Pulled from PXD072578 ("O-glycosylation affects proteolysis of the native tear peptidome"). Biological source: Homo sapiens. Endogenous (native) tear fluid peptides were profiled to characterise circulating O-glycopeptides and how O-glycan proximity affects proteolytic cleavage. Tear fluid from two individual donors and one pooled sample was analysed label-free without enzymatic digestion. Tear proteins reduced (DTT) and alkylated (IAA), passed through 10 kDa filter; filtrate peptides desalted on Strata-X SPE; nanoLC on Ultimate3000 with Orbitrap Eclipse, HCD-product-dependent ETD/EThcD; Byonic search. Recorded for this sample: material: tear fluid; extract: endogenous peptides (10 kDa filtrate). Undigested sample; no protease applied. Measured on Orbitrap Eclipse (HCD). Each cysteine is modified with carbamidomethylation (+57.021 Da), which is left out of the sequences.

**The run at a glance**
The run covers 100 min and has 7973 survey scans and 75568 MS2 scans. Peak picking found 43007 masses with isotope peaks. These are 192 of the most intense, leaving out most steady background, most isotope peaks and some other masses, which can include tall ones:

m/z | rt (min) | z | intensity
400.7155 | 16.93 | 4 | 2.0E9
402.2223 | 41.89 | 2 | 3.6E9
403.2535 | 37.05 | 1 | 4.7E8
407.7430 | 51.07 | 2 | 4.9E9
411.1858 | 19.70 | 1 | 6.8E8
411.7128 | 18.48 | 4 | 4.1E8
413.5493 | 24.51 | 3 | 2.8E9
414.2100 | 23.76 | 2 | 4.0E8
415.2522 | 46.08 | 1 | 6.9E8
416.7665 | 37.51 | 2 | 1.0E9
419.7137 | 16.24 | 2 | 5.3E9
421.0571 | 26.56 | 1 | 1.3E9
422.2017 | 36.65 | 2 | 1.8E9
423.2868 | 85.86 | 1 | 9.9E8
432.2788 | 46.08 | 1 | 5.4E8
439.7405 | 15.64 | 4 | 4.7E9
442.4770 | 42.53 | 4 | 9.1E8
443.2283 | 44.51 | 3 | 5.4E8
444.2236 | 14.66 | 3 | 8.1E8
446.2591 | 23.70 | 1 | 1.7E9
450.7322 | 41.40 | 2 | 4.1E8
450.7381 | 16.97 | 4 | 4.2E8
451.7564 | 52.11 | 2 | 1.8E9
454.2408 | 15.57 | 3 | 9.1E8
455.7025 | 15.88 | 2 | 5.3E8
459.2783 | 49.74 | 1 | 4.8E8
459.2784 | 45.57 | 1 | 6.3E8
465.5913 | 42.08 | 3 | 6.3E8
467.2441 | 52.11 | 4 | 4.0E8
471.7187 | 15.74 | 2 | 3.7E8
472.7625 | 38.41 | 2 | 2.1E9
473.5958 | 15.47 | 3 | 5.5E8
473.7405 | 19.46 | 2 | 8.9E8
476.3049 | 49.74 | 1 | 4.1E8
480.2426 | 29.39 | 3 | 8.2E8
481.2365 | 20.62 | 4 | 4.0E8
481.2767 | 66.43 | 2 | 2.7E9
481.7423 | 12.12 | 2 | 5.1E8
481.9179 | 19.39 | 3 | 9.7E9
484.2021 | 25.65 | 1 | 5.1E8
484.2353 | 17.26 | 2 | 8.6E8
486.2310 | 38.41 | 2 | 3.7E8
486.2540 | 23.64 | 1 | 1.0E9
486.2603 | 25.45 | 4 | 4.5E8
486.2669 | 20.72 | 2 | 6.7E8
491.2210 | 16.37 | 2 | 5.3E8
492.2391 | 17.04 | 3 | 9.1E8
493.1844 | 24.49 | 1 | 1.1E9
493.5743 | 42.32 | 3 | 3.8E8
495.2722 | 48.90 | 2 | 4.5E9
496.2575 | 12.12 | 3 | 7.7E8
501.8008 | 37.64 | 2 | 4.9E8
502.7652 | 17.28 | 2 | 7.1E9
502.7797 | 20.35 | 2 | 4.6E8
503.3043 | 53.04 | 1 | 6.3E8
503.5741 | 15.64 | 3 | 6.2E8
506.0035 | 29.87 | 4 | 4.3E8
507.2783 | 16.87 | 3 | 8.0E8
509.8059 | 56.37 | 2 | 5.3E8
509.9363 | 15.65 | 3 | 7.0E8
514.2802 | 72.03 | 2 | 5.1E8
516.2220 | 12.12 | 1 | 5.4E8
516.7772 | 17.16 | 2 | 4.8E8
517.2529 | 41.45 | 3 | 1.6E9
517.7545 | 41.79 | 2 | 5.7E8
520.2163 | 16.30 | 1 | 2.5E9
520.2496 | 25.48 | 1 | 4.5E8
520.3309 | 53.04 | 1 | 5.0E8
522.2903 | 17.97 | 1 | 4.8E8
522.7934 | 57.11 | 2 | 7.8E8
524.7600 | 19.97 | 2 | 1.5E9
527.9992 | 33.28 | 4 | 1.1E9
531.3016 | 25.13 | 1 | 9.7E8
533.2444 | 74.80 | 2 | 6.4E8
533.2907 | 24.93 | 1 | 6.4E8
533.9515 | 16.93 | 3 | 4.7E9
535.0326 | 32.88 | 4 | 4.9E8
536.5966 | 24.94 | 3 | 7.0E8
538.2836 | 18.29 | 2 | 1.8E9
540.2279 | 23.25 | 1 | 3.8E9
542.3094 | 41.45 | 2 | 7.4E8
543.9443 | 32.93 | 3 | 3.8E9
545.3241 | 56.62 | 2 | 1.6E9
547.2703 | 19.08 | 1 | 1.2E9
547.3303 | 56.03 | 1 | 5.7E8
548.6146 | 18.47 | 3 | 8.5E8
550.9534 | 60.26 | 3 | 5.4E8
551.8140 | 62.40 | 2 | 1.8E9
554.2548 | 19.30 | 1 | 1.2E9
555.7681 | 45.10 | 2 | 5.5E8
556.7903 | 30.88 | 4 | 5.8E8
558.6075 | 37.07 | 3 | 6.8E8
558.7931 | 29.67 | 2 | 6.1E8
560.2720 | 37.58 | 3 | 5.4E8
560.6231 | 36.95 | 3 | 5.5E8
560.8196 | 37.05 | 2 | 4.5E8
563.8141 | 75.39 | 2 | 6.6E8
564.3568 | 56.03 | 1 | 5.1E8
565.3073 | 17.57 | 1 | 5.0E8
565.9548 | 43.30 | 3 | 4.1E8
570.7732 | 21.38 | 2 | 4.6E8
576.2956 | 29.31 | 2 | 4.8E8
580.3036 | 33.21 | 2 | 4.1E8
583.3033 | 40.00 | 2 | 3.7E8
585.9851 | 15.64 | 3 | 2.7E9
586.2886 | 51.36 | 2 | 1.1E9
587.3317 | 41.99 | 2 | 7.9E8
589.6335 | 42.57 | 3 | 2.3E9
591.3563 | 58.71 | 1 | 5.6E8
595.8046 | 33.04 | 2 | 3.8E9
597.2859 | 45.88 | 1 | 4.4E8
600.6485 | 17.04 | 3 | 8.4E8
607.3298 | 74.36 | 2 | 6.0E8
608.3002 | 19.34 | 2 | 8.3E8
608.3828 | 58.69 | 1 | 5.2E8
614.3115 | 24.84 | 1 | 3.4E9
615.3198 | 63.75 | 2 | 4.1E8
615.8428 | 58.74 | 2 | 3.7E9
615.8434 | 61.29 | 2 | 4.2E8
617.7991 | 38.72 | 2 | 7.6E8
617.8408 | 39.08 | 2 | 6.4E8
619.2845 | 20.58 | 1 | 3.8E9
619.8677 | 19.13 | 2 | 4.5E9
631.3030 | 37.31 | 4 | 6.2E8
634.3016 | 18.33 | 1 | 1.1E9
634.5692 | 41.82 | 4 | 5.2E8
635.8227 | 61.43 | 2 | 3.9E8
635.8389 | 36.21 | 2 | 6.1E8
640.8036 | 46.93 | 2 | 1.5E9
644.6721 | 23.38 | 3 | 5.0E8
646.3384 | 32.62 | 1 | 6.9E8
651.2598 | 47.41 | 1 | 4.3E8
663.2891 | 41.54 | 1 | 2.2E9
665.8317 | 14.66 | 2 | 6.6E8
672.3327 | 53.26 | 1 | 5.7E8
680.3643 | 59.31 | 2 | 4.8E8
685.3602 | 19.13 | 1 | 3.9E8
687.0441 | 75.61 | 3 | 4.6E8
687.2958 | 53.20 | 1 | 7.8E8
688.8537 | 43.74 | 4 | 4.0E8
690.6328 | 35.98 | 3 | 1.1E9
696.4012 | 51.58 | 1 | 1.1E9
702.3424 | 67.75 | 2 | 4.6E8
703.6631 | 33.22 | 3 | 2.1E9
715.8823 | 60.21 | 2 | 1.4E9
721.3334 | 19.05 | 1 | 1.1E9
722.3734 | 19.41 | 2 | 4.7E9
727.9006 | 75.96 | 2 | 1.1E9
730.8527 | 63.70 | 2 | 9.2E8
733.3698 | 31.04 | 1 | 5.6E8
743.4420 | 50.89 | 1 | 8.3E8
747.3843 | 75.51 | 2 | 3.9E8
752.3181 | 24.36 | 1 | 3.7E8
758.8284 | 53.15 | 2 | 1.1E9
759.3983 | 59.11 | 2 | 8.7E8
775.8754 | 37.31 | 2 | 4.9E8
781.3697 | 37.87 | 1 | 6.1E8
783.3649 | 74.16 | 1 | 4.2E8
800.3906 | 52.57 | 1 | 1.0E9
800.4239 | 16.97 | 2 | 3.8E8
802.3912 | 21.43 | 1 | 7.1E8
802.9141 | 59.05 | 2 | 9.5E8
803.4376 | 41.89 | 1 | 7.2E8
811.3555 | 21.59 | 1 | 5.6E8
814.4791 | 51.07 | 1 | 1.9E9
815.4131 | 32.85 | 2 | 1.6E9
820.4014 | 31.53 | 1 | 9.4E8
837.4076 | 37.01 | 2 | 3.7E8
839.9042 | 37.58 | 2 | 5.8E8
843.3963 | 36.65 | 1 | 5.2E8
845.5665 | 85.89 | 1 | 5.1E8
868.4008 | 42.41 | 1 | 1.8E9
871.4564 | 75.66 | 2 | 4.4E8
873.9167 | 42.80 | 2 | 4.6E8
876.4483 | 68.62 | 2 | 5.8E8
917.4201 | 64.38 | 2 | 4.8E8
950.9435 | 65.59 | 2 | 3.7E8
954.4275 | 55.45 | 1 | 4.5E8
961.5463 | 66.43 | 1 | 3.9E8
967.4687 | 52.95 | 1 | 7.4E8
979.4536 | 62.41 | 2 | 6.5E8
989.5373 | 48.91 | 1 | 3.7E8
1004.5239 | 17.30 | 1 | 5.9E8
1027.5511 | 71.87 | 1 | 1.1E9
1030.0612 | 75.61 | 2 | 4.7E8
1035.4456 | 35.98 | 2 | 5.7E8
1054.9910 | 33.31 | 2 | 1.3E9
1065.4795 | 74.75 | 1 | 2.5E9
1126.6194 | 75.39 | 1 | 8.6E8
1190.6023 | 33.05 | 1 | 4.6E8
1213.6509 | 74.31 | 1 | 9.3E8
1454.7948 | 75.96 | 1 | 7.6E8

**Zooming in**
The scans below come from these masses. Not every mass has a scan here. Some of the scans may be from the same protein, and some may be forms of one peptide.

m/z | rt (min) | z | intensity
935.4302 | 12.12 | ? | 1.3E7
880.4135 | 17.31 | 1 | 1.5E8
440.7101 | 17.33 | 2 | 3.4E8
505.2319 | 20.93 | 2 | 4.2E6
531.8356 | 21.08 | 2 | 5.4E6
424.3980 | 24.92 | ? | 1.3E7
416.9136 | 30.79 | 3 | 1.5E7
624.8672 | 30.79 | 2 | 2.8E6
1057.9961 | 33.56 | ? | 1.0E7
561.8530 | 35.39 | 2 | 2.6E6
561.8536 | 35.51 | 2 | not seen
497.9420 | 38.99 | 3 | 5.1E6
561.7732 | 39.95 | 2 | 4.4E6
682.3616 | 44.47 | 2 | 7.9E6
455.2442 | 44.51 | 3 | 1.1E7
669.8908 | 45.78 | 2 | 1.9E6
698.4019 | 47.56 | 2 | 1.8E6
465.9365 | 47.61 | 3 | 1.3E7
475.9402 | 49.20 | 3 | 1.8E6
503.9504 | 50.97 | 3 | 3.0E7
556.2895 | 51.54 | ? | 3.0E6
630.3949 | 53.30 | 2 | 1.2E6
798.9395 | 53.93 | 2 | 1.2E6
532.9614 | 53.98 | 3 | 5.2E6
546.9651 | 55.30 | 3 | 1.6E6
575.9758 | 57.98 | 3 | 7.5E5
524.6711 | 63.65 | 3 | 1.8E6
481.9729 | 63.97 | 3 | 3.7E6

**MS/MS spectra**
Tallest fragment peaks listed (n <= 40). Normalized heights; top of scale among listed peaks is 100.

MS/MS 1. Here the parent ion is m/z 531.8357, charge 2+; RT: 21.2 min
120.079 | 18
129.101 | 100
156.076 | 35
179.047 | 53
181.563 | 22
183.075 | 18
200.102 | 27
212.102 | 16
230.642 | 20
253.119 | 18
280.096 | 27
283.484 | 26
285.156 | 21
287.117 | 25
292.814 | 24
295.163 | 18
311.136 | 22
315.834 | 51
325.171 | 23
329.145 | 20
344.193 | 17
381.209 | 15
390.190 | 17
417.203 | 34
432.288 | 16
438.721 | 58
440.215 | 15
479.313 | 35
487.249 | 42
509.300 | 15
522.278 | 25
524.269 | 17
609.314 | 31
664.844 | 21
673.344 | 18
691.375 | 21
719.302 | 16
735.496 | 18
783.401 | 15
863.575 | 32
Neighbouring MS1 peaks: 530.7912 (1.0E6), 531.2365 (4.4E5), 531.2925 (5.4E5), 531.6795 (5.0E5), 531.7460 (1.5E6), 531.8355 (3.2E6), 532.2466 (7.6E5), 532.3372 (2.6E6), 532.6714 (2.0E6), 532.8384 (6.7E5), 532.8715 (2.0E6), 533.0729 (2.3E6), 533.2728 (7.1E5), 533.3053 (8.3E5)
Annotation:
| m/z | ion |
|---|---|
| 253.12 | y2 |
| 381.21 | y3 |
| 509.30 | y4 |
| 863.58 | y7 |
| 432.29 | y7^2+ |
| 200.10 | b2 |
| 479.31 | b8^2+ |
| 183.08 | b2-NH3 |
| 120.08 | F immonium |
Plausible peptides:
1) AQKLLKKFS (prob. 0.98)

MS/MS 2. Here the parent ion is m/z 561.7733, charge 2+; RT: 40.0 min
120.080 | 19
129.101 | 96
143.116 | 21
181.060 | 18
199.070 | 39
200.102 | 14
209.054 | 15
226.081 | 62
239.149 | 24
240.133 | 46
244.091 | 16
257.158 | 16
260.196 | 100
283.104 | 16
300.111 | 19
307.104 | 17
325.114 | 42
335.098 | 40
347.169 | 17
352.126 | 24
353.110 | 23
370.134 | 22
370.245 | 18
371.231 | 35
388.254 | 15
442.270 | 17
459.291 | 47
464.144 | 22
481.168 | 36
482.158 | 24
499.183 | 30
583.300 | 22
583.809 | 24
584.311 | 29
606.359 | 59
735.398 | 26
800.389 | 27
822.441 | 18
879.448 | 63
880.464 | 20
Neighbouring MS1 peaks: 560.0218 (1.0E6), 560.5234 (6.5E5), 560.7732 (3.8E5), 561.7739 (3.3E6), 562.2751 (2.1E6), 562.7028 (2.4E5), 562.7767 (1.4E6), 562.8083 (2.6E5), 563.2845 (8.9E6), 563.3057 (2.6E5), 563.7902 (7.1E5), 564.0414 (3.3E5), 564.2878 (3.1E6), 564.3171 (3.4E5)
Annotation:
| m/z | ion |
|---|---|
| 260.20 | y2 |
| 388.25 | y3 |
| 459.29 | y4 |
| 606.36 | y5 |
| 735.40 | y6 |
| 822.44 | y7 |
| 879.45 | y8 |
| 244.09 | b2 |
| 370.25 | y3-H2O |
| 371.23 | y3-NH3 |
| 442.27 | y4-NH3 |
| 226.08 | b2-H2O |
| 283.10 | b3-H2O |
| 370.13 | b4-H2O |
| 499.18 | b5-H2O |
| 200.10 | AQ internal |
| 257.16 | QK internal |
| 347.17 | FAQ internal |
| 120.08 | F immonium |
Plausible peptides:
1) ENGSEFAQKL (prob. 0.99)

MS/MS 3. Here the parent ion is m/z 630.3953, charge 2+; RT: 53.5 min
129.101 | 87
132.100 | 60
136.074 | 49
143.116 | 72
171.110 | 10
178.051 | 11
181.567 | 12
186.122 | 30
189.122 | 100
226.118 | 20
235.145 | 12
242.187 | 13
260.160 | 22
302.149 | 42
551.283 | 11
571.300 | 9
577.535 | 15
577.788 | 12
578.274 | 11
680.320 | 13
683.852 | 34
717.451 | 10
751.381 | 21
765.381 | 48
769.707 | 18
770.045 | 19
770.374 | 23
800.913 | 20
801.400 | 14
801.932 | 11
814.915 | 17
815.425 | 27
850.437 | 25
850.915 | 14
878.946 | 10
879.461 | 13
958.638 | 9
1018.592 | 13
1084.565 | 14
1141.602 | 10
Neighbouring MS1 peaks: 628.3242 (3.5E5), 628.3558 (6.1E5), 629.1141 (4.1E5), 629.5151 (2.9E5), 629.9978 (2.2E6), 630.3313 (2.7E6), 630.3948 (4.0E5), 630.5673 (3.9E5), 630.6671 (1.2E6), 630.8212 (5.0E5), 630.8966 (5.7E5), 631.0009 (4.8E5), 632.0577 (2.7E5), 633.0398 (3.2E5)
Annotation:
| m/z | ion |
|---|---|
| 302.15 | y2 |
| 1018.59 | y8 |
| 242.19 | b2 |
| 717.45 | b6 |
| 958.64 | b8 |
Plausible peptides:
1) LKKFSLLKPW (prob. 0.85)
Likely also present: GKTTYEKYLGPQYVAGI (3+, m/z 630.00): y1 132.10, b2 186.12, y2 189.12, y3 260.16, b5 551.28, b6 680.32, b9 1084.57

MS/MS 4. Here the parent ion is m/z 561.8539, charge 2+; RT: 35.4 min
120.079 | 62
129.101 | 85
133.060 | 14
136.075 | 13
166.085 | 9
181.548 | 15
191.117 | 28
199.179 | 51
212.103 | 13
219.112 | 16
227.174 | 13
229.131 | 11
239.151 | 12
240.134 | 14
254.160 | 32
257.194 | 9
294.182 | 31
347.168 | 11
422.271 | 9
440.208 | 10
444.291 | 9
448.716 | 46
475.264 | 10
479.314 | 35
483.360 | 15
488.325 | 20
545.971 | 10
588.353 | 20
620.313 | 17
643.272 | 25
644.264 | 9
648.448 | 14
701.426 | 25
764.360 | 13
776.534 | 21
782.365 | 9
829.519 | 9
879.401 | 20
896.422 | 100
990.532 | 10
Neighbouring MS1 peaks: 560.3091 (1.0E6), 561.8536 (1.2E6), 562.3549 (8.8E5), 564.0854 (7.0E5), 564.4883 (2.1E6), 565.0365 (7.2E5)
Annotation:
| m/z | ion |
|---|---|
| 166.09 | y1 |
| 294.18 | y2 |
| 422.27 | y3 |
| 648.45 | y5 |
| 776.53 | y6 |
| 488.33 | y8^2+ |
| 219.11 | b2 |
| 347.17 | b3 |
| 475.26 | b4 |
| 588.35 | b5 |
| 701.43 | b6 |
| 829.52 | b7 |
| 479.31 | b8^2+ |
| 444.29 | y7-NH3^2+ |
| 229.13 | b4-H2O^2+ |
| 191.12 | a2 |
| 483.36 | KLLK internal |
| 120.08 | F immonium |
Plausible peptides:
1) FAQKLLKKF (prob. 0.99)

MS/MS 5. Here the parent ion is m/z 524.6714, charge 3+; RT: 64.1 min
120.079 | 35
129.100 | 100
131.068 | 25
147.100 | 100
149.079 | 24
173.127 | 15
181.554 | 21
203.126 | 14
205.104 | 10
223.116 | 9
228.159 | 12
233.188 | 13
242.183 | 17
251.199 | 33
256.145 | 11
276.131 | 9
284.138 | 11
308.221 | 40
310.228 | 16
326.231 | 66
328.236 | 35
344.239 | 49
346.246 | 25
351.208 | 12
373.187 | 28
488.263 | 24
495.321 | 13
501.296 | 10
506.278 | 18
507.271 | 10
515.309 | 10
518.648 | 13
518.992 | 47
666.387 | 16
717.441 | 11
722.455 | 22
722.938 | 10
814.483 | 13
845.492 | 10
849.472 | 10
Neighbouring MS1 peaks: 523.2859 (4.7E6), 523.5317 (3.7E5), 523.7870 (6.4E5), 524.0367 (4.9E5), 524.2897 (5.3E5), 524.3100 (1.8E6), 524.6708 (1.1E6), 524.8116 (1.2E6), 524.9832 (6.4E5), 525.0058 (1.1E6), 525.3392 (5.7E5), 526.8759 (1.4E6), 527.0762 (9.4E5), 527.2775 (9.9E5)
Annotation:
| m/z | ion |
|---|---|
| 276.13 | y2 |
| 373.19 | y3 |
| 814.48 | y7 |
| 722.46 | y12^2+ |
| 242.18 | b2 |
| 518.99 | parent-NH3^3+ |
| 120.08 | F immonium |
Plausible peptides:
1) KLLKKFSLLKPWA (prob. 0.90)

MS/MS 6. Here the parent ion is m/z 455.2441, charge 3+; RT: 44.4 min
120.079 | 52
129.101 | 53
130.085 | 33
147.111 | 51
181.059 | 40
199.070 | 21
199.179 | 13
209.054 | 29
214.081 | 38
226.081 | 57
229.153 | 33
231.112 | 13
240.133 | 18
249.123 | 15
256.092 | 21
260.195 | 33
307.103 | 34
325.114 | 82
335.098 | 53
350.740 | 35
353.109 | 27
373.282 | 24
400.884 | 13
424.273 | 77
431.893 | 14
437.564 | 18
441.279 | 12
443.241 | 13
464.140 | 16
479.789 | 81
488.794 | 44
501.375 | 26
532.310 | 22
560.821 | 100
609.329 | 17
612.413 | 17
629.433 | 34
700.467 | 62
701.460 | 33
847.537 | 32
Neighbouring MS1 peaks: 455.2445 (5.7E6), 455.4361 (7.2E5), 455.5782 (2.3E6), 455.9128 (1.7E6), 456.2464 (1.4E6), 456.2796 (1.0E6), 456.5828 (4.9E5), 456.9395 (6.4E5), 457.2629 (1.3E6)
Relative to scan 2, this peptide measures about 241.18 Da heavier. Moved by the same mass: scan 2's y2 to 501.38 (y4 here), y3 to 629.43 (y5 here), y4 to 700.47 (y6 here), y5 to 847.54 (y7 here).
Annotation:
| m/z | ion |
|---|---|
| 147.11 | y1 |
| 260.20 | y2 |
| 373.28 | y3 |
| 501.38 | y4 |
| 629.43 | y5 |
| 700.47 | y6 |
| 350.74 | y6^2+ |
| 847.54 | y7 |
| 424.27 | y7^2+ |
| 488.79 | y8^2+ |
| 532.31 | y9^2+ |
| 560.82 | y10^2+ |
| 129.10 | y1-H2O |
| 130.09 | y1-NH3 |
| 612.41 | y5-NH3 |
| 479.79 | y8-H2O^2+ |
| 609.33 | y11-NH3^2+ |
| 226.08 | b2-H2O |
| 441.28 | AQKL internal |
| 120.08 | F immonium |
Plausible peptides:
1) ENGSEFAQKLLK (prob. 0.99)

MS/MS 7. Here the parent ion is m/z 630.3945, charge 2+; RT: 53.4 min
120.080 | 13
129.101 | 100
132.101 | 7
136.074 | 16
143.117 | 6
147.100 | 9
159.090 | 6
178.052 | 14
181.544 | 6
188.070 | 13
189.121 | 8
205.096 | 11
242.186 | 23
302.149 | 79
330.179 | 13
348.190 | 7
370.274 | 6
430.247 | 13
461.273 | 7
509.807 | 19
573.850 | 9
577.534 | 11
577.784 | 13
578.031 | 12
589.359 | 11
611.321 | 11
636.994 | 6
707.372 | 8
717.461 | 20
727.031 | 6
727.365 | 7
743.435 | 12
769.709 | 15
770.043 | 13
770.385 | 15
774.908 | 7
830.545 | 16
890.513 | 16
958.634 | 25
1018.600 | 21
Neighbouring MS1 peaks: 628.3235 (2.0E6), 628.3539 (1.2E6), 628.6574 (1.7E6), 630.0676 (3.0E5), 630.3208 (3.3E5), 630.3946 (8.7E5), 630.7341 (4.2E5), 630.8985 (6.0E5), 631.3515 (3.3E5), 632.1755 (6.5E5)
Same precursor as scan 3 and at about the same time. Recurring here: that scan's b2, b6, b8, y2 and y8.
Annotation:
| m/z | ion |
|---|---|
| 205.10 | y1 |
| 302.15 | y2 |
| 430.25 | y3 |
| 743.44 | y6 |
| 890.51 | y7 |
| 1018.60 | y8 |
| 509.81 | y8^2+ |
| 573.85 | y9^2+ |
| 242.19 | b2 |
| 370.27 | b3 |
| 717.46 | b6 |
| 830.55 | b7 |
| 958.63 | b8 |
| 330.18 | FSL-H2O internal |
| 348.19 | FSL internal |
| 461.27 | FSLL internal |
| 120.08 | F immonium |
| 159.09 | W immonium |
Plausible peptides:
1) LKKFSLLKPW (prob. 0.99)

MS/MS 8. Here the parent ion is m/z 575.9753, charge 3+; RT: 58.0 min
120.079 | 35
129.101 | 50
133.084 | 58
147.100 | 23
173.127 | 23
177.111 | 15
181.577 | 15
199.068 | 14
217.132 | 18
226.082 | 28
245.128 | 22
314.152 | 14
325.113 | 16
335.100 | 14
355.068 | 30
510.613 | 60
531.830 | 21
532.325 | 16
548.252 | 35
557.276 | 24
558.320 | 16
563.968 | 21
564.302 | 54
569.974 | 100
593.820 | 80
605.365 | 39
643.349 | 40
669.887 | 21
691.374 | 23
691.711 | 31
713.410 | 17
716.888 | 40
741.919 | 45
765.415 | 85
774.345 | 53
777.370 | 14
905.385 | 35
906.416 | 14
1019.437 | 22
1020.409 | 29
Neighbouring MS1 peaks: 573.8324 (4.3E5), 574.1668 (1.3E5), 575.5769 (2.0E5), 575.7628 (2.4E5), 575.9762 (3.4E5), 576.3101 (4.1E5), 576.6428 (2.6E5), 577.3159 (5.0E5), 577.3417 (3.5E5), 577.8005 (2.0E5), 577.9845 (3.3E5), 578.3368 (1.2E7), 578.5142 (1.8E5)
Compared with scan 6, the neutral mass is about 362.19 Da heavier. Moved by the same mass, divided by the ion's charge: that scan's y6^2+ to 531.83 (y9^2+ here), y7^2+ to 605.37 (y10^2+ here), y8^2+ to 669.89 (y11^2+ here), y9^2+ to 713.41 (y12^2+ here), y10^2+ to 741.92 (y13^2+ here).
Annotation:
| m/z | ion |
|---|---|
| 531.83 | y9^2+ |
| 605.37 | y10^2+ |
| 669.89 | y11^2+ |
| 713.41 | y12^2+ |
| 741.92 | y13^2+ |
| 226.08 | b2-H2O |
| 569.97 | parent-H2O^3+ |
| 120.08 | F immonium |
Plausible peptides:
1) ENGSEFAQKLLKKFS (prob. 0.90)

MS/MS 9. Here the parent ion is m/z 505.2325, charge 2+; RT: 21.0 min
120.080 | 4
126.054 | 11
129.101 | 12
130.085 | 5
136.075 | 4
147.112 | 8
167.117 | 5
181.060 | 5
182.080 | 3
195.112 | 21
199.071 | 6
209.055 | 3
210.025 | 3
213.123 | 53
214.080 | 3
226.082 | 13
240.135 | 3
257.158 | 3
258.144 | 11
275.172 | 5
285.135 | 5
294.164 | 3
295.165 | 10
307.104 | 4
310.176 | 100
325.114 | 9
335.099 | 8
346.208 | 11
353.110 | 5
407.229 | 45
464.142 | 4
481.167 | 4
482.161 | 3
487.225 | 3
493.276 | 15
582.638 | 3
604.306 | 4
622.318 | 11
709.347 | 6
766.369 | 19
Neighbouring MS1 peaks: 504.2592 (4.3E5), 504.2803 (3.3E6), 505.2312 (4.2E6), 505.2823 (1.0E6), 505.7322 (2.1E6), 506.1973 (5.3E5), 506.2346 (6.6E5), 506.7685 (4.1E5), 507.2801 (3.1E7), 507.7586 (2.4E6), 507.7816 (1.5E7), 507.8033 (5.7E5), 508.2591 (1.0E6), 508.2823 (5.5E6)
Relative to scan 2, this peptide measures about 113.08 Da lighter. Moved by the same mass: that scan's y2 to 147.11 (y1 here), y3 to 275.17 (y2 here), y4 to 346.21 (y3 here), y5 to 493.28 (y4 here), y6 to 622.32 (y5 here).
Annotation:
| m/z | ion |
|---|---|
| 147.11 | y1 |
| 275.17 | y2 |
| 346.21 | y3 |
| 493.28 | y4 |
| 622.32 | y5 |
| 709.35 | y6 |
| 766.37 | y7 |
| 129.10 | y1-H2O |
| 130.09 | y1-NH3 |
| 257.16 | y2-H2O |
| 258.14 | y2-NH3 |
| 604.31 | y5-H2O |
| 226.08 | b2-H2O |
| 120.08 | F immonium |
Plausible peptides:
1) ENGSEFAQK (prob. 0.99)

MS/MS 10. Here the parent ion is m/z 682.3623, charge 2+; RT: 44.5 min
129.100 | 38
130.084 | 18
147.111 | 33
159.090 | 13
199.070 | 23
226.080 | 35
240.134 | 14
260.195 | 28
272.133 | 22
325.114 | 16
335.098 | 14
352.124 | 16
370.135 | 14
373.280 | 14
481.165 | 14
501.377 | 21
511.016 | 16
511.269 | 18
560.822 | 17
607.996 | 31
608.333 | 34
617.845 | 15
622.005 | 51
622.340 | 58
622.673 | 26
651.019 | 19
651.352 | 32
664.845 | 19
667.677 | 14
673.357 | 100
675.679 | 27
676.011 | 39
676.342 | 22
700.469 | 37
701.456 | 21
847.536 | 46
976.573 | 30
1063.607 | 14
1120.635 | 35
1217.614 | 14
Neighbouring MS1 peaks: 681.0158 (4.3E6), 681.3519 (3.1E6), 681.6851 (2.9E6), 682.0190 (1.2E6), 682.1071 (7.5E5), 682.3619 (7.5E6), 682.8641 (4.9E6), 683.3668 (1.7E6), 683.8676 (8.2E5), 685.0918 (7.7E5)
Same neutral mass as scan 6, at another charge and at about the same time. Recurring here: that scan's y1, y2, y3, y4, y6, y7 and y10^2+.
Annotation:
| m/z | ion |
|---|---|
| 147.11 | y1 |
| 260.20 | y2 |
| 373.28 | y3 |
| 501.38 | y4 |
| 700.47 | y6 |
| 847.54 | y7 |
| 976.57 | y8 |
| 1063.61 | y9 |
| 1120.64 | y10 |
| 560.82 | y10^2+ |
| 617.85 | y11^2+ |
| 1217.61 | b11 |
| 129.10 | y1-H2O |
| 130.08 | y1-NH3 |
| 226.08 | b2-H2O |
| 370.14 | b4-H2O |
| 673.36 | parent-H2O^2+ |
Plausible peptides:
1) ENGSEFAQKLLK (prob. 0.99)

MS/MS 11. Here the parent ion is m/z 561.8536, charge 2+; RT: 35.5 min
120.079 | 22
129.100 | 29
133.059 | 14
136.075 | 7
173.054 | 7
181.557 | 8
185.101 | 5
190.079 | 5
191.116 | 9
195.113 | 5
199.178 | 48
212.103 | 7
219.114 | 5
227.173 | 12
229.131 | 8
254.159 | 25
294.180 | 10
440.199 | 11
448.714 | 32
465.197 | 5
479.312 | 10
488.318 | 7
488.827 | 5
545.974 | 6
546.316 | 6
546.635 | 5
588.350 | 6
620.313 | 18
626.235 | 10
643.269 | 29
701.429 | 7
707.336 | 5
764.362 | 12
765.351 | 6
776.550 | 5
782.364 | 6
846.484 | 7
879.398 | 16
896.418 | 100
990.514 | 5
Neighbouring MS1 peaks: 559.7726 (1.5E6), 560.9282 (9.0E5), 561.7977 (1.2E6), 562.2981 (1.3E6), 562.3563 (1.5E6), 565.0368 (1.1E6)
Same precursor as scan 4 and at about the same time. Shared peaks include scan 4's b2, b5, b6, b8^2+, y2 and y8^2+.
Annotation:
| m/z | ion |
|---|---|
| 294.18 | y2 |
| 488.32 | y8^2+ |
| 219.11 | b2 |
| 588.35 | b5 |
| 701.43 | b6 |
| 479.31 | b8^2+ |
| 229.13 | b4-H2O^2+ |
| 191.12 | a2 |
| 120.08 | F immonium |
Plausible peptides:
1) FAQKLLKKF (prob. 0.99)

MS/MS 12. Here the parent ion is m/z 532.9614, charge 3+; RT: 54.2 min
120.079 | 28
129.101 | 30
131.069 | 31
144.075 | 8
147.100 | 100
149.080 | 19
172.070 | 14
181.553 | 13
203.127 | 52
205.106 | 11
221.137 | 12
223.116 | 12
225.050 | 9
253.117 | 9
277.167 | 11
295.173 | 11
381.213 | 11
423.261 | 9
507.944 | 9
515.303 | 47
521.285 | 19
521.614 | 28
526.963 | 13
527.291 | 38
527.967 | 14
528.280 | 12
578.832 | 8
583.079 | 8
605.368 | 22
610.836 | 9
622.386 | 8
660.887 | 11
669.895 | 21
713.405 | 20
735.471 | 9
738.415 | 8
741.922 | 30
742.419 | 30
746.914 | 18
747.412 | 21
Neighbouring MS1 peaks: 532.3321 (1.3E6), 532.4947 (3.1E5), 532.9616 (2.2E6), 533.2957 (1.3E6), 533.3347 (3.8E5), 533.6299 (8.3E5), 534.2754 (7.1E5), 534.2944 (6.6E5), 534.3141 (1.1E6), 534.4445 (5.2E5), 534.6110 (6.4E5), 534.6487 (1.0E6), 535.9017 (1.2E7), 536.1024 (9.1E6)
Relative to scan 8, this peptide measures about 129.04 Da lighter. The peaks in common include that scan's y10^2+, y11^2+, y12^2+ and y13^2+.
Annotation:
| m/z | ion |
|---|---|
| 253.12 | y2 |
| 381.21 | y3 |
| 622.39 | y5 |
| 735.47 | y6 |
| 605.37 | y10^2+ |
| 669.90 | y11^2+ |
| 713.41 | y12^2+ |
| 741.92 | y13^2+ |
| 172.07 | b2 |
| 660.89 | y11-H2O^2+ |
| 144.08 | a2 |
| 120.08 | F immonium |
| 742.42 | y13^2+ isotope |
Plausible peptides:
1) NGSEFAQKLLKKFS (prob. 0.99)

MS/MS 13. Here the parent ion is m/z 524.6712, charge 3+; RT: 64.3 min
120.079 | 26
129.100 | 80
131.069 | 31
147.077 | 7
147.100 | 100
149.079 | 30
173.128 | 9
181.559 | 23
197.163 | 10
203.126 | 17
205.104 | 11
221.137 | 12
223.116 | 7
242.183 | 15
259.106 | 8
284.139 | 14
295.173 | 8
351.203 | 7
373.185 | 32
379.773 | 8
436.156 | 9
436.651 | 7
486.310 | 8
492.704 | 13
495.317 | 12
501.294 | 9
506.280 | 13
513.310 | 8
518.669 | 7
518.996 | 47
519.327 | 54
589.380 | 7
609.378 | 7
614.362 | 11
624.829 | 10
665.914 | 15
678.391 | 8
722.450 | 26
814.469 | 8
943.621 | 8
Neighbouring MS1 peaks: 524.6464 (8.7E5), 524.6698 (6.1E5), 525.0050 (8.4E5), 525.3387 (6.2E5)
Same precursor as scan 5 and at about the same time. The peaks in common include scan 5's b2, y3, y7 and y12^2+.
Annotation:
| m/z | ion |
|---|---|
| 373.19 | y3 |
| 614.36 | y5 |
| 814.47 | y7 |
| 609.38 | y10^2+ |
| 665.91 | y11^2+ |
| 722.45 | y12^2+ |
| 242.18 | b2 |
| 379.77 | b6^2+ |
| 518.67 | parent-H2O^3+ |
| 519.00 | parent-NH3^3+ |
| 120.08 | F immonium |
| 519.33 | parent-NH3^3+ isotope |
Plausible peptides:
1) KLLKKFSLLKPWA (prob. 0.99)

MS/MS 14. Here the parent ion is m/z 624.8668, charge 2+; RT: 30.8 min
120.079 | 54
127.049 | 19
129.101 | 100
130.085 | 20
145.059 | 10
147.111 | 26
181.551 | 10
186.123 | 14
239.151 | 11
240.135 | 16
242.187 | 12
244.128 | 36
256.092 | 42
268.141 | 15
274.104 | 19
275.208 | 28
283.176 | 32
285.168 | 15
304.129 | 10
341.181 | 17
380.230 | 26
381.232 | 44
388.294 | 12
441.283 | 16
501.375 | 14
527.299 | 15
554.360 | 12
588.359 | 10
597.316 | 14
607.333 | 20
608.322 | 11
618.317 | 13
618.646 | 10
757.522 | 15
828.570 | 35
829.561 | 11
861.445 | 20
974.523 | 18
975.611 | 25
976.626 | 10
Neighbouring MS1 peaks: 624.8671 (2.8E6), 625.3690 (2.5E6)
Annotation:
| m/z | ion |
|---|---|
| 147.11 | y1 |
| 275.21 | y2 |
| 388.29 | y3 |
| 501.38 | y4 |
| 757.52 | y6 |
| 828.57 | y7 |
| 145.06 | b2 |
| 274.10 | b3 |
| 861.45 | b8 |
| 974.52 | b9 |
| 129.10 | y1-H2O |
| 130.09 | y1-NH3 |
| 127.05 | b2-H2O |
| 256.09 | b3-H2O |
| 441.28 | AQKL internal |
| 120.08 | F immonium |
Plausible peptides:
1) GSEFAQKLLKK (prob. 0.99)

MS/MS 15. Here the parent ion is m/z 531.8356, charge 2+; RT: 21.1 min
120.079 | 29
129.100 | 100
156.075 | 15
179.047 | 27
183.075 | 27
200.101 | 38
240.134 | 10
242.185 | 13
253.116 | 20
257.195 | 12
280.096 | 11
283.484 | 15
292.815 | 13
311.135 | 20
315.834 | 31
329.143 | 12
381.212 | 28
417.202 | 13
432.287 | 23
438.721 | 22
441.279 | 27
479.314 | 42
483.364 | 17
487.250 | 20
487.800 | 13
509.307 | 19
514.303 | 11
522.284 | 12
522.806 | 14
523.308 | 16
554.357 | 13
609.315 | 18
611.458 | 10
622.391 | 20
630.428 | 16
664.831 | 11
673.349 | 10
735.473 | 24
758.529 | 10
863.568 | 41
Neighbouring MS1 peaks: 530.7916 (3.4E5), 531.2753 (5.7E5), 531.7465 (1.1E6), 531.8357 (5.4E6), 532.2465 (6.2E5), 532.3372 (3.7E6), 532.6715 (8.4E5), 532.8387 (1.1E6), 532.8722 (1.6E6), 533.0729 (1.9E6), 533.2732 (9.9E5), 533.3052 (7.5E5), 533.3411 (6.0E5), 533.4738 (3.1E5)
Same precursor as scan 1 and at about the same time. Shared peaks include that scan's b2, b8^2+, y2, y3, y4, y7 and y7^2+.
Annotation:
| m/z | ion |
|---|---|
| 253.12 | y2 |
| 381.21 | y3 |
| 509.31 | y4 |
| 622.39 | y5 |
| 735.47 | y6 |
| 863.57 | y7 |
| 432.29 | y7^2+ |
| 200.10 | b2 |
| 441.28 | b4 |
| 554.36 | b5 |
| 479.31 | b8^2+ |
| 487.80 | y8-NH3^2+ |
| 183.08 | b2-NH3 |
| 242.19 | KL internal |
| 257.20 | KK internal |
| 483.36 | KLLK internal |
| 120.08 | F immonium |
Plausible peptides:
1) AQKLLKKFS (prob. 0.99)

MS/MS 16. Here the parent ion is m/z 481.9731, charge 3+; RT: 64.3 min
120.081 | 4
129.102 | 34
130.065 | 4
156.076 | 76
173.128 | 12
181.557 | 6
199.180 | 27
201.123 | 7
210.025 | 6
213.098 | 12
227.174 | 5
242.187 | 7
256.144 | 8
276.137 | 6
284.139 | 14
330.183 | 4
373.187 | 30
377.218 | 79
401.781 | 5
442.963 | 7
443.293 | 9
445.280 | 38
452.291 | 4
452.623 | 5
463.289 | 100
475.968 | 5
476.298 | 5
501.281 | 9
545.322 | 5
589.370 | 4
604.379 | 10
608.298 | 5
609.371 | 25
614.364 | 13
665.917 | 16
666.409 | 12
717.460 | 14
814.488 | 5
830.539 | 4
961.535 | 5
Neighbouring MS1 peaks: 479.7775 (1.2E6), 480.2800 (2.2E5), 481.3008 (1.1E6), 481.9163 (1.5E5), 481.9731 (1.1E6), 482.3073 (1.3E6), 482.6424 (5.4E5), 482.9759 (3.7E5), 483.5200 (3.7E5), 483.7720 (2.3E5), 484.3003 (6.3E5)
Against scan 13, this peptide measures about 128.09 Da lighter. Recurring here: that scan's y3, y5, y7, y10^2+ and y11^2+.
Annotation:
| m/z | ion |
|---|---|
| 276.14 | y2 |
| 373.19 | y3 |
| 501.28 | y4 |
| 614.36 | y5 |
| 814.49 | y7 |
| 961.54 | y8 |
| 545.32 | y9^2+ |
| 609.37 | y10^2+ |
| 665.92 | y11^2+ |
| 227.17 | b2 |
| 242.19 | b4^2+ |
| 717.46 | b6 |
| 830.54 | b7 |
| 199.18 | a2 |
| 475.97 | parent-H2O^3+ |
| 476.30 | parent-NH3^3+ |
| 120.08 | F immonium |
Plausible peptides:
1) LLKKFSLLKPWA (prob. 0.99)

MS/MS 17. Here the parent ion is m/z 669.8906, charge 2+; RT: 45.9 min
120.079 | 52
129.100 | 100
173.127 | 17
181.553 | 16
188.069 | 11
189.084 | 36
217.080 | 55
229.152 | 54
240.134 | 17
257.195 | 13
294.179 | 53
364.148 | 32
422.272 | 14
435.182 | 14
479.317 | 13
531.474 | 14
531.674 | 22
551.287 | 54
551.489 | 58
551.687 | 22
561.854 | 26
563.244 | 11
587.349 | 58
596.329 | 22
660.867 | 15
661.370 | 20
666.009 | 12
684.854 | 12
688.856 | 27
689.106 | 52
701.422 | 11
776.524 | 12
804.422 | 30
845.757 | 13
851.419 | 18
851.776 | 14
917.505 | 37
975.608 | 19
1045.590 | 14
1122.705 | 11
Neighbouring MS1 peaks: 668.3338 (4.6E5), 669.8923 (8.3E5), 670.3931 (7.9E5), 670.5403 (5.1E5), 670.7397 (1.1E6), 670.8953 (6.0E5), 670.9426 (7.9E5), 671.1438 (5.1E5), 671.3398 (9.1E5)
Against scan 4, the neutral mass is about 216.07 Da heavier. The peaks in common include scan 4's y2, y3 and y6. Moved by the same mass: scan 4's b2 to 435.18 (b4 here), b3 to 563.24 (b5 here), b5 to 804.42 (b7 here), b6 to 917.51 (b8 here), b7 to 1045.59 (b9 here).
Annotation:
| m/z | ion |
|---|---|
| 294.18 | y2 |
| 422.27 | y3 |
| 776.52 | y6 |
| 1122.71 | y9 |
| 561.85 | y9^2+ |
| 217.08 | b2 |
| 364.15 | b3 |
| 435.18 | b4 |
| 563.24 | b5 |
| 804.42 | b7 |
| 917.51 | b8 |
| 1045.59 | b9 |
| 587.35 | b10^2+ |
| 189.08 | a2 |
| 661.37 | parent-NH3^2+ |
| 257.20 | KK internal |
| 120.08 | F immonium |
Plausible peptides:
1) SEFAQKLLKKF (prob. 0.99)

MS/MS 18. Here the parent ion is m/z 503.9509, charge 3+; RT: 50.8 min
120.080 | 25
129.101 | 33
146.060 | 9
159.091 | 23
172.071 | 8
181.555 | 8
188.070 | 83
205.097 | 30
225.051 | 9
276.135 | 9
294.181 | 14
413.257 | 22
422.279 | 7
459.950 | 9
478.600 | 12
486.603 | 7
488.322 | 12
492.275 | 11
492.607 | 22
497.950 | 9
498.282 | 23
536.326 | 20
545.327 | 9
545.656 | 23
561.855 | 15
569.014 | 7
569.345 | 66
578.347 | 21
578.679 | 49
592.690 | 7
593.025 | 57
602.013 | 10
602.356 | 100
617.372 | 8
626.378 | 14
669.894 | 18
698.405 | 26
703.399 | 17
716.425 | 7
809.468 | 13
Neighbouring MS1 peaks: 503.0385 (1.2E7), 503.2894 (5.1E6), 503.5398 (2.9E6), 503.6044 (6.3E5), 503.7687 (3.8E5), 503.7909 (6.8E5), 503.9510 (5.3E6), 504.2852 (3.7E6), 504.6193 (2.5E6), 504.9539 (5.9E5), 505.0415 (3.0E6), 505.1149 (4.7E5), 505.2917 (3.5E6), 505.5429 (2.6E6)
Relative to scan 12, the neutral mass is about 87.03 Da lighter. Recurring here: scan 12's b2. Moved by the same mass, divided by the ion's charge: that scan's y3 to 294.18 (y2 here), y10^2+ to 561.86 (y9^2+ here), y11^2+ to 626.38 (y10^2+ here), y12^2+ to 669.89 (y11^2+ here), y13^2+ to 698.41 (y12^2+ here).
Annotation:
| m/z | ion |
|---|---|
| 294.18 | y2 |
| 422.28 | y3 |
| 488.32 | y8^2+ |
| 561.86 | y9^2+ |
| 626.38 | y10^2+ |
| 669.89 | y11^2+ |
| 698.41 | y12^2+ |
| 172.07 | b2 |
| 617.37 | y10-H2O^2+ |
| 497.95 | parent-H2O^3+ |
| 498.28 | parent-NH3^3+ |
| 120.08 | F immonium |
Plausible peptides:
1) NGSEFAQKLLKKF (prob. 0.99)

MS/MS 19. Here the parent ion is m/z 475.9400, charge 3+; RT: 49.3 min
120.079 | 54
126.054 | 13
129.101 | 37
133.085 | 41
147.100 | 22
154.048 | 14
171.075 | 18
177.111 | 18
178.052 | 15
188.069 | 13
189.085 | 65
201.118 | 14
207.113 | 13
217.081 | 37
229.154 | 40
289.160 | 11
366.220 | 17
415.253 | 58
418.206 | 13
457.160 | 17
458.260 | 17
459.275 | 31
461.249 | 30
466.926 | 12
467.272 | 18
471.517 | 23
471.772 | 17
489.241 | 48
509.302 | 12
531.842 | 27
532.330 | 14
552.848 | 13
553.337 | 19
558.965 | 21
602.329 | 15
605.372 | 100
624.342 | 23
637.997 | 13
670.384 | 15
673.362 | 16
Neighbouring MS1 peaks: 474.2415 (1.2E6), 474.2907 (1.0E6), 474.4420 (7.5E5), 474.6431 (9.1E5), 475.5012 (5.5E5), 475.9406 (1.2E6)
Relative to scan 17, the neutral mass is about 87.03 Da heavier. Shared peaks include that scan's b2. Shifted by that mass, divided by the ion's charge: scan 17's y3 to 509.30 (y4 here), y9^2+ to 605.37 (y10^2+ here).
Annotation:
| m/z | ion |
|---|---|
| 509.30 | y4 |
| 531.84 | y9^2+ |
| 605.37 | y10^2+ |
| 217.08 | b2 |
| 189.09 | a2 |
| 120.08 | F immonium |
Plausible peptides:
1) SEFAQKLLKKFS (prob. 0.90)

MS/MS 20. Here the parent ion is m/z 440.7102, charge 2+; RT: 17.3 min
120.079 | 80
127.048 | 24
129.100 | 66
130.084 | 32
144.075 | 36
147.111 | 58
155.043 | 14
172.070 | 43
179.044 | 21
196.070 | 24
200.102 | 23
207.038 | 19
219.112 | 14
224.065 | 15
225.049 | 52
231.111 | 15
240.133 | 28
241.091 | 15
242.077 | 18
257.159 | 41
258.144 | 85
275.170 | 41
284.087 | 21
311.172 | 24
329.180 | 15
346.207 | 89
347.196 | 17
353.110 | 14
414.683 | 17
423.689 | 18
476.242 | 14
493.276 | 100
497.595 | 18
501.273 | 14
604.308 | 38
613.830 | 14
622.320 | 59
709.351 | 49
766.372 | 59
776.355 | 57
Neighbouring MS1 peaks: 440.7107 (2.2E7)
Against scan 9, this peptide measures about 129.04 Da lighter. Recurring here: scan 9's y1, y2, y3, y4, y5, y6 and y7.
Annotation:
| m/z | ion |
|---|---|
| 147.11 | y1 |
| 275.17 | y2 |
| 346.21 | y3 |
| 493.28 | y4 |
| 622.32 | y5 |
| 709.35 | y6 |
| 766.37 | y7 |
| 172.07 | b2 |
| 129.10 | y1-H2O |
| 130.08 | y1-NH3 |
| 257.16 | y2-H2O |
| 258.14 | y2-NH3 |
| 329.18 | y3-NH3 |
| 476.24 | y4-NH3 |
| 604.31 | y5-H2O |
| 155.04 | b2-NH3 |
| 241.09 | b3-H2O |
| 242.08 | b3-NH3 |
| 144.08 | a2 |
| 231.11 | a3 |
| 200.10 | AQ internal |
| 219.11 | FA internal |
| 120.08 | F immonium |
Plausible peptides:
1) NGSEFAQK (prob. 0.99)

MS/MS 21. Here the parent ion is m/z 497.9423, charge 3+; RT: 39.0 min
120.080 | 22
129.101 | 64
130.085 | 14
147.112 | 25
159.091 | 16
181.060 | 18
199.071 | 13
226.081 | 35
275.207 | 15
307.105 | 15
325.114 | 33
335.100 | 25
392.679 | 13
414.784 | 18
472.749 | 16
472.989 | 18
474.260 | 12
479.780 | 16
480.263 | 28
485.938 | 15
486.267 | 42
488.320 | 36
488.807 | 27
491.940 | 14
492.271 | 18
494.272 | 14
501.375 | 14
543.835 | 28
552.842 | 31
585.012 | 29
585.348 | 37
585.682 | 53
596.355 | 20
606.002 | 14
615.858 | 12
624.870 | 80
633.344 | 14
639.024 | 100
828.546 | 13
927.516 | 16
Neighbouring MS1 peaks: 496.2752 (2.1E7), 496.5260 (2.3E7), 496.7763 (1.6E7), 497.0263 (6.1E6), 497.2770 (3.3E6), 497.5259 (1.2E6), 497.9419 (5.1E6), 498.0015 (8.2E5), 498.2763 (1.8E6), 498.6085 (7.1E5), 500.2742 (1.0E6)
Relative to scan 6, this peptide measures about 128.09 Da heavier. The peaks in common include that scan's y1. Shifted by that mass, divided by the ion's charge: scan 6's y3 to 501.38 (y4 here), y6^2+ to 414.78 (y7^2+ here), y7^2+ to 488.32 (y8^2+ here), y8^2+ to 552.84 (y9^2+ here), y9^2+ to 596.36 (y10^2+ here).
Annotation:
| m/z | ion |
|---|---|
| 147.11 | y1 |
| 275.21 | y2 |
| 501.38 | y4 |
| 414.78 | y7^2+ |
| 488.32 | y8^2+ |
| 552.84 | y9^2+ |
| 596.36 | y10^2+ |
| 624.87 | y11^2+ |
| 129.10 | y1-H2O |
| 130.09 | y1-NH3 |
| 543.84 | y9-H2O^2+ |
| 615.86 | y11-H2O^2+ |
| 226.08 | b2-H2O |
| 491.94 | parent-H2O^3+ |
| 492.27 | parent-NH3^3+ |
| 120.08 | F immonium |
Plausible peptides:
1) ENGSEFAQKLLKK (prob. 0.99)

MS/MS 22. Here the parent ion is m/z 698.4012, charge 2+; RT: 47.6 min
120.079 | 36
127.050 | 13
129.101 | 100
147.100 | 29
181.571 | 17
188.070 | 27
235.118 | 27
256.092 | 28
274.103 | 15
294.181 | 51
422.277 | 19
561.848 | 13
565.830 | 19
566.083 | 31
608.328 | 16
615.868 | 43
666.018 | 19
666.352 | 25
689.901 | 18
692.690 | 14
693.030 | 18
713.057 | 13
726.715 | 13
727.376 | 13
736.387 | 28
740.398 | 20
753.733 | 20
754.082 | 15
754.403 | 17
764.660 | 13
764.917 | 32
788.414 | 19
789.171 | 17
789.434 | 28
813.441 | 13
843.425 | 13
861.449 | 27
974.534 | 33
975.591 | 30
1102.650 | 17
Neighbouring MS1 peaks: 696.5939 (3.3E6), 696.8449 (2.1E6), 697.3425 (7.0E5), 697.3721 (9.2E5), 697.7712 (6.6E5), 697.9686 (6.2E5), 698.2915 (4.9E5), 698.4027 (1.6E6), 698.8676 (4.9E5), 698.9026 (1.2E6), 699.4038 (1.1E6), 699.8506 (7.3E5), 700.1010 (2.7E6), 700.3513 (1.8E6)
Against scan 17, this peptide measures about 57.02 Da heavier. Shared peaks include scan 17's y2, y3 and y9^2+. Moved by the same mass, divided by the ion's charge: that scan's b2 to 274.10 (b3 here), b7 to 861.45 (b8 here), b8 to 974.53 (b9 here), b10^2+ to 615.87 (b11^2+ here).
Annotation:
| m/z | ion |
|---|---|
| 294.18 | y2 |
| 422.28 | y3 |
| 561.85 | y9^2+ |
| 274.10 | b3 |
| 861.45 | b8 |
| 974.53 | b9 |
| 615.87 | b11^2+ |
| 127.05 | b2-H2O |
| 256.09 | b3-H2O |
| 843.43 | b8-H2O |
| 689.90 | parent-NH3^2+ |
| 120.08 | F immonium |
Plausible peptides:
1) GSEFAQKLLKKF (prob. 0.90)

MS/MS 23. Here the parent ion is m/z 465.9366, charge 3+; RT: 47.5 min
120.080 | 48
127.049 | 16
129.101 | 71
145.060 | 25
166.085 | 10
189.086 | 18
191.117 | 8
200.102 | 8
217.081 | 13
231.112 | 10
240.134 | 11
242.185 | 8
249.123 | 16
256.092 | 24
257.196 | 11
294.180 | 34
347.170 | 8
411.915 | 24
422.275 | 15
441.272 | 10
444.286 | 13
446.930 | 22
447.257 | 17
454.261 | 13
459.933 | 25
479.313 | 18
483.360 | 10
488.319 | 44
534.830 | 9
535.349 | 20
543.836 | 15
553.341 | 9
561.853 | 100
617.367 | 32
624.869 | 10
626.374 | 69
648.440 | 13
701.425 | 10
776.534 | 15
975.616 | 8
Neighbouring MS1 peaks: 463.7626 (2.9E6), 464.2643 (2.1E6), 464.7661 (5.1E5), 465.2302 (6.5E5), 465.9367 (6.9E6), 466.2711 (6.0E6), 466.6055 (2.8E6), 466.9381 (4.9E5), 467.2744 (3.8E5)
The same neutral mass as scan 22, in a different charge state and at about the same time. Recurring here: scan 22's y2, y3 and y9^2+.
Annotation:
| m/z | ion |
|---|---|
| 166.09 | y1 |
| 294.18 | y2 |
| 422.28 | y3 |
| 648.44 | y5 |
| 776.53 | y6 |
| 488.32 | y8^2+ |
| 561.85 | y9^2+ |
| 626.37 | y10^2+ |
| 446.93 | y11^3+ |
| 145.06 | b2 |
| 444.29 | y7-NH3^2+ |
| 553.34 | y9-NH3^2+ |
| 617.37 | y10-H2O^2+ |
| 127.05 | b2-H2O |
| 256.09 | b3-H2O |
| 459.93 | parent-H2O^3+ |
| 189.09 | SE-CO internal |
| 200.10 | AQ internal |
| 217.08 | SE internal |
| 242.19 | KL internal |
| 257.20 | KK internal |
| 347.17 | FAQ internal |
| 483.36 | KLLK internal |
| 120.08 | F immonium |
Plausible peptides:
1) GSEFAQKLLKKF (prob. 0.99)

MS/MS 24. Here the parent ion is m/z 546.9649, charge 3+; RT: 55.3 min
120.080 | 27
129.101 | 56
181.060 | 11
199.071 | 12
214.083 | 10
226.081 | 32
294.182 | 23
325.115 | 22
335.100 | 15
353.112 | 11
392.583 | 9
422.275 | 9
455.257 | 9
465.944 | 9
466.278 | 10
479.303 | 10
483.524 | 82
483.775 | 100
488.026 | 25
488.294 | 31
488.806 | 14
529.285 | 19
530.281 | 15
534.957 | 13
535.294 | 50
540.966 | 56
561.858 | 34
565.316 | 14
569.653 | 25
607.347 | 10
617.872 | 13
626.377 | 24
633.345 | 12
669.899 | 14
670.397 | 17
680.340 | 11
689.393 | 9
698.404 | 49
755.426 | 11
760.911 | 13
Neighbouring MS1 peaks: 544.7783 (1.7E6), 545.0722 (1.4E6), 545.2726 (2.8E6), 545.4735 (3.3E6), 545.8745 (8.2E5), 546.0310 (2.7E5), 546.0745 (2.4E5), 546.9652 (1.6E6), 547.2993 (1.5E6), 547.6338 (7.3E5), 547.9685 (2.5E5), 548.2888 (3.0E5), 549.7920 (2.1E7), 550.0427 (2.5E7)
Relative to scan 8, this peptide measures about 87.03 Da lighter. Shifted by that mass, divided by the ion's charge: scan 8's y10^2+ to 561.86 (y9^2+ here), y11^2+ to 626.38 (y10^2+ here), y12^2+ to 669.90 (y11^2+ here), y13^2+ to 698.40 (y12^2+ here).
Annotation:
| m/z | ion |
|---|---|
| 294.18 | y2 |
| 422.28 | y3 |
| 561.86 | y9^2+ |
| 626.38 | y10^2+ |
| 669.90 | y11^2+ |
| 698.40 | y12^2+ |
| 755.43 | y13^2+ |
| 689.39 | y12-H2O^2+ |
| 226.08 | b2-H2O |
| 540.97 | parent-H2O^3+ |
| 120.08 | F immonium |
| 670.40 | y11^2+ isotope |
Plausible peptides:
1) ENGSEFAQKLLKKF (prob. 0.99)

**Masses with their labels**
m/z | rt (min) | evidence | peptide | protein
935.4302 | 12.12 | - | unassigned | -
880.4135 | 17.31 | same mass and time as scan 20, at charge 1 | NGSEFAQK | LACRT
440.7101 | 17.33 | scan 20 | NGSEFAQK | LACRT
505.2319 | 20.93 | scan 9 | ENGSEFAQK | LACRT
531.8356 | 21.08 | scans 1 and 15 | AQKLLKKFS | LACRT
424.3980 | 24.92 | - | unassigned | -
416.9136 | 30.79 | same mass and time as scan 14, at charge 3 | GSEFAQKLLKK | LACRT
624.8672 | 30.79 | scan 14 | GSEFAQKLLKK | LACRT
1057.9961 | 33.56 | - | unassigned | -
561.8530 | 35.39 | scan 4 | FAQKLLKKF | LACRT
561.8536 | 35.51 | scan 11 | FAQKLLKKF | LACRT
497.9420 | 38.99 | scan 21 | ENGSEFAQKLLKK | LACRT
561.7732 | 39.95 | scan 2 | ENGSEFAQKL | LACRT
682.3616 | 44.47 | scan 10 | ENGSEFAQKLLK | LACRT
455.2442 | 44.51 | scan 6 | ENGSEFAQKLLK | LACRT
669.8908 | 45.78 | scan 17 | SEFAQKLLKKF | LACRT
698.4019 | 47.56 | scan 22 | GSEFAQKLLKKF | LACRT
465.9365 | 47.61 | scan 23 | GSEFAQKLLKKF | LACRT
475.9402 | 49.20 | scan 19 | SEFAQKLLKKFS | LACRT
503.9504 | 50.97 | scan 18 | NGSEFAQKLLKKF | LACRT
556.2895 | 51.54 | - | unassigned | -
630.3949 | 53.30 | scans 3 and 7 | LKKFSLLKPW | LACRT
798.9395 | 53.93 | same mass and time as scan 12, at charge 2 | NGSEFAQKLLKKFS | LACRT
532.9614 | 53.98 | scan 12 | NGSEFAQKLLKKFS | LACRT
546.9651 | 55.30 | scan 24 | ENGSEFAQKLLKKF | LACRT
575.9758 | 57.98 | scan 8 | ENGSEFAQKLLKKFS | LACRT
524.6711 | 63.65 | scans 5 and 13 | KLLKKFSLLKPWA | LACRT
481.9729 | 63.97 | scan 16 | LLKKFSLLKPWA | LACRT

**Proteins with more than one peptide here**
- Scans 1, 2, 3, 4, 5, 6, 7, 8, 9, 10, 11, 12, 13, 14, 15, 16, 17, 18, 19, 20, 21, 22, 23 and 24: 18 peptides of Extracellular glycoprotein lacritin (LACRT, Q9GZZ8). These scans cover residues 118-138 of its 138 residues.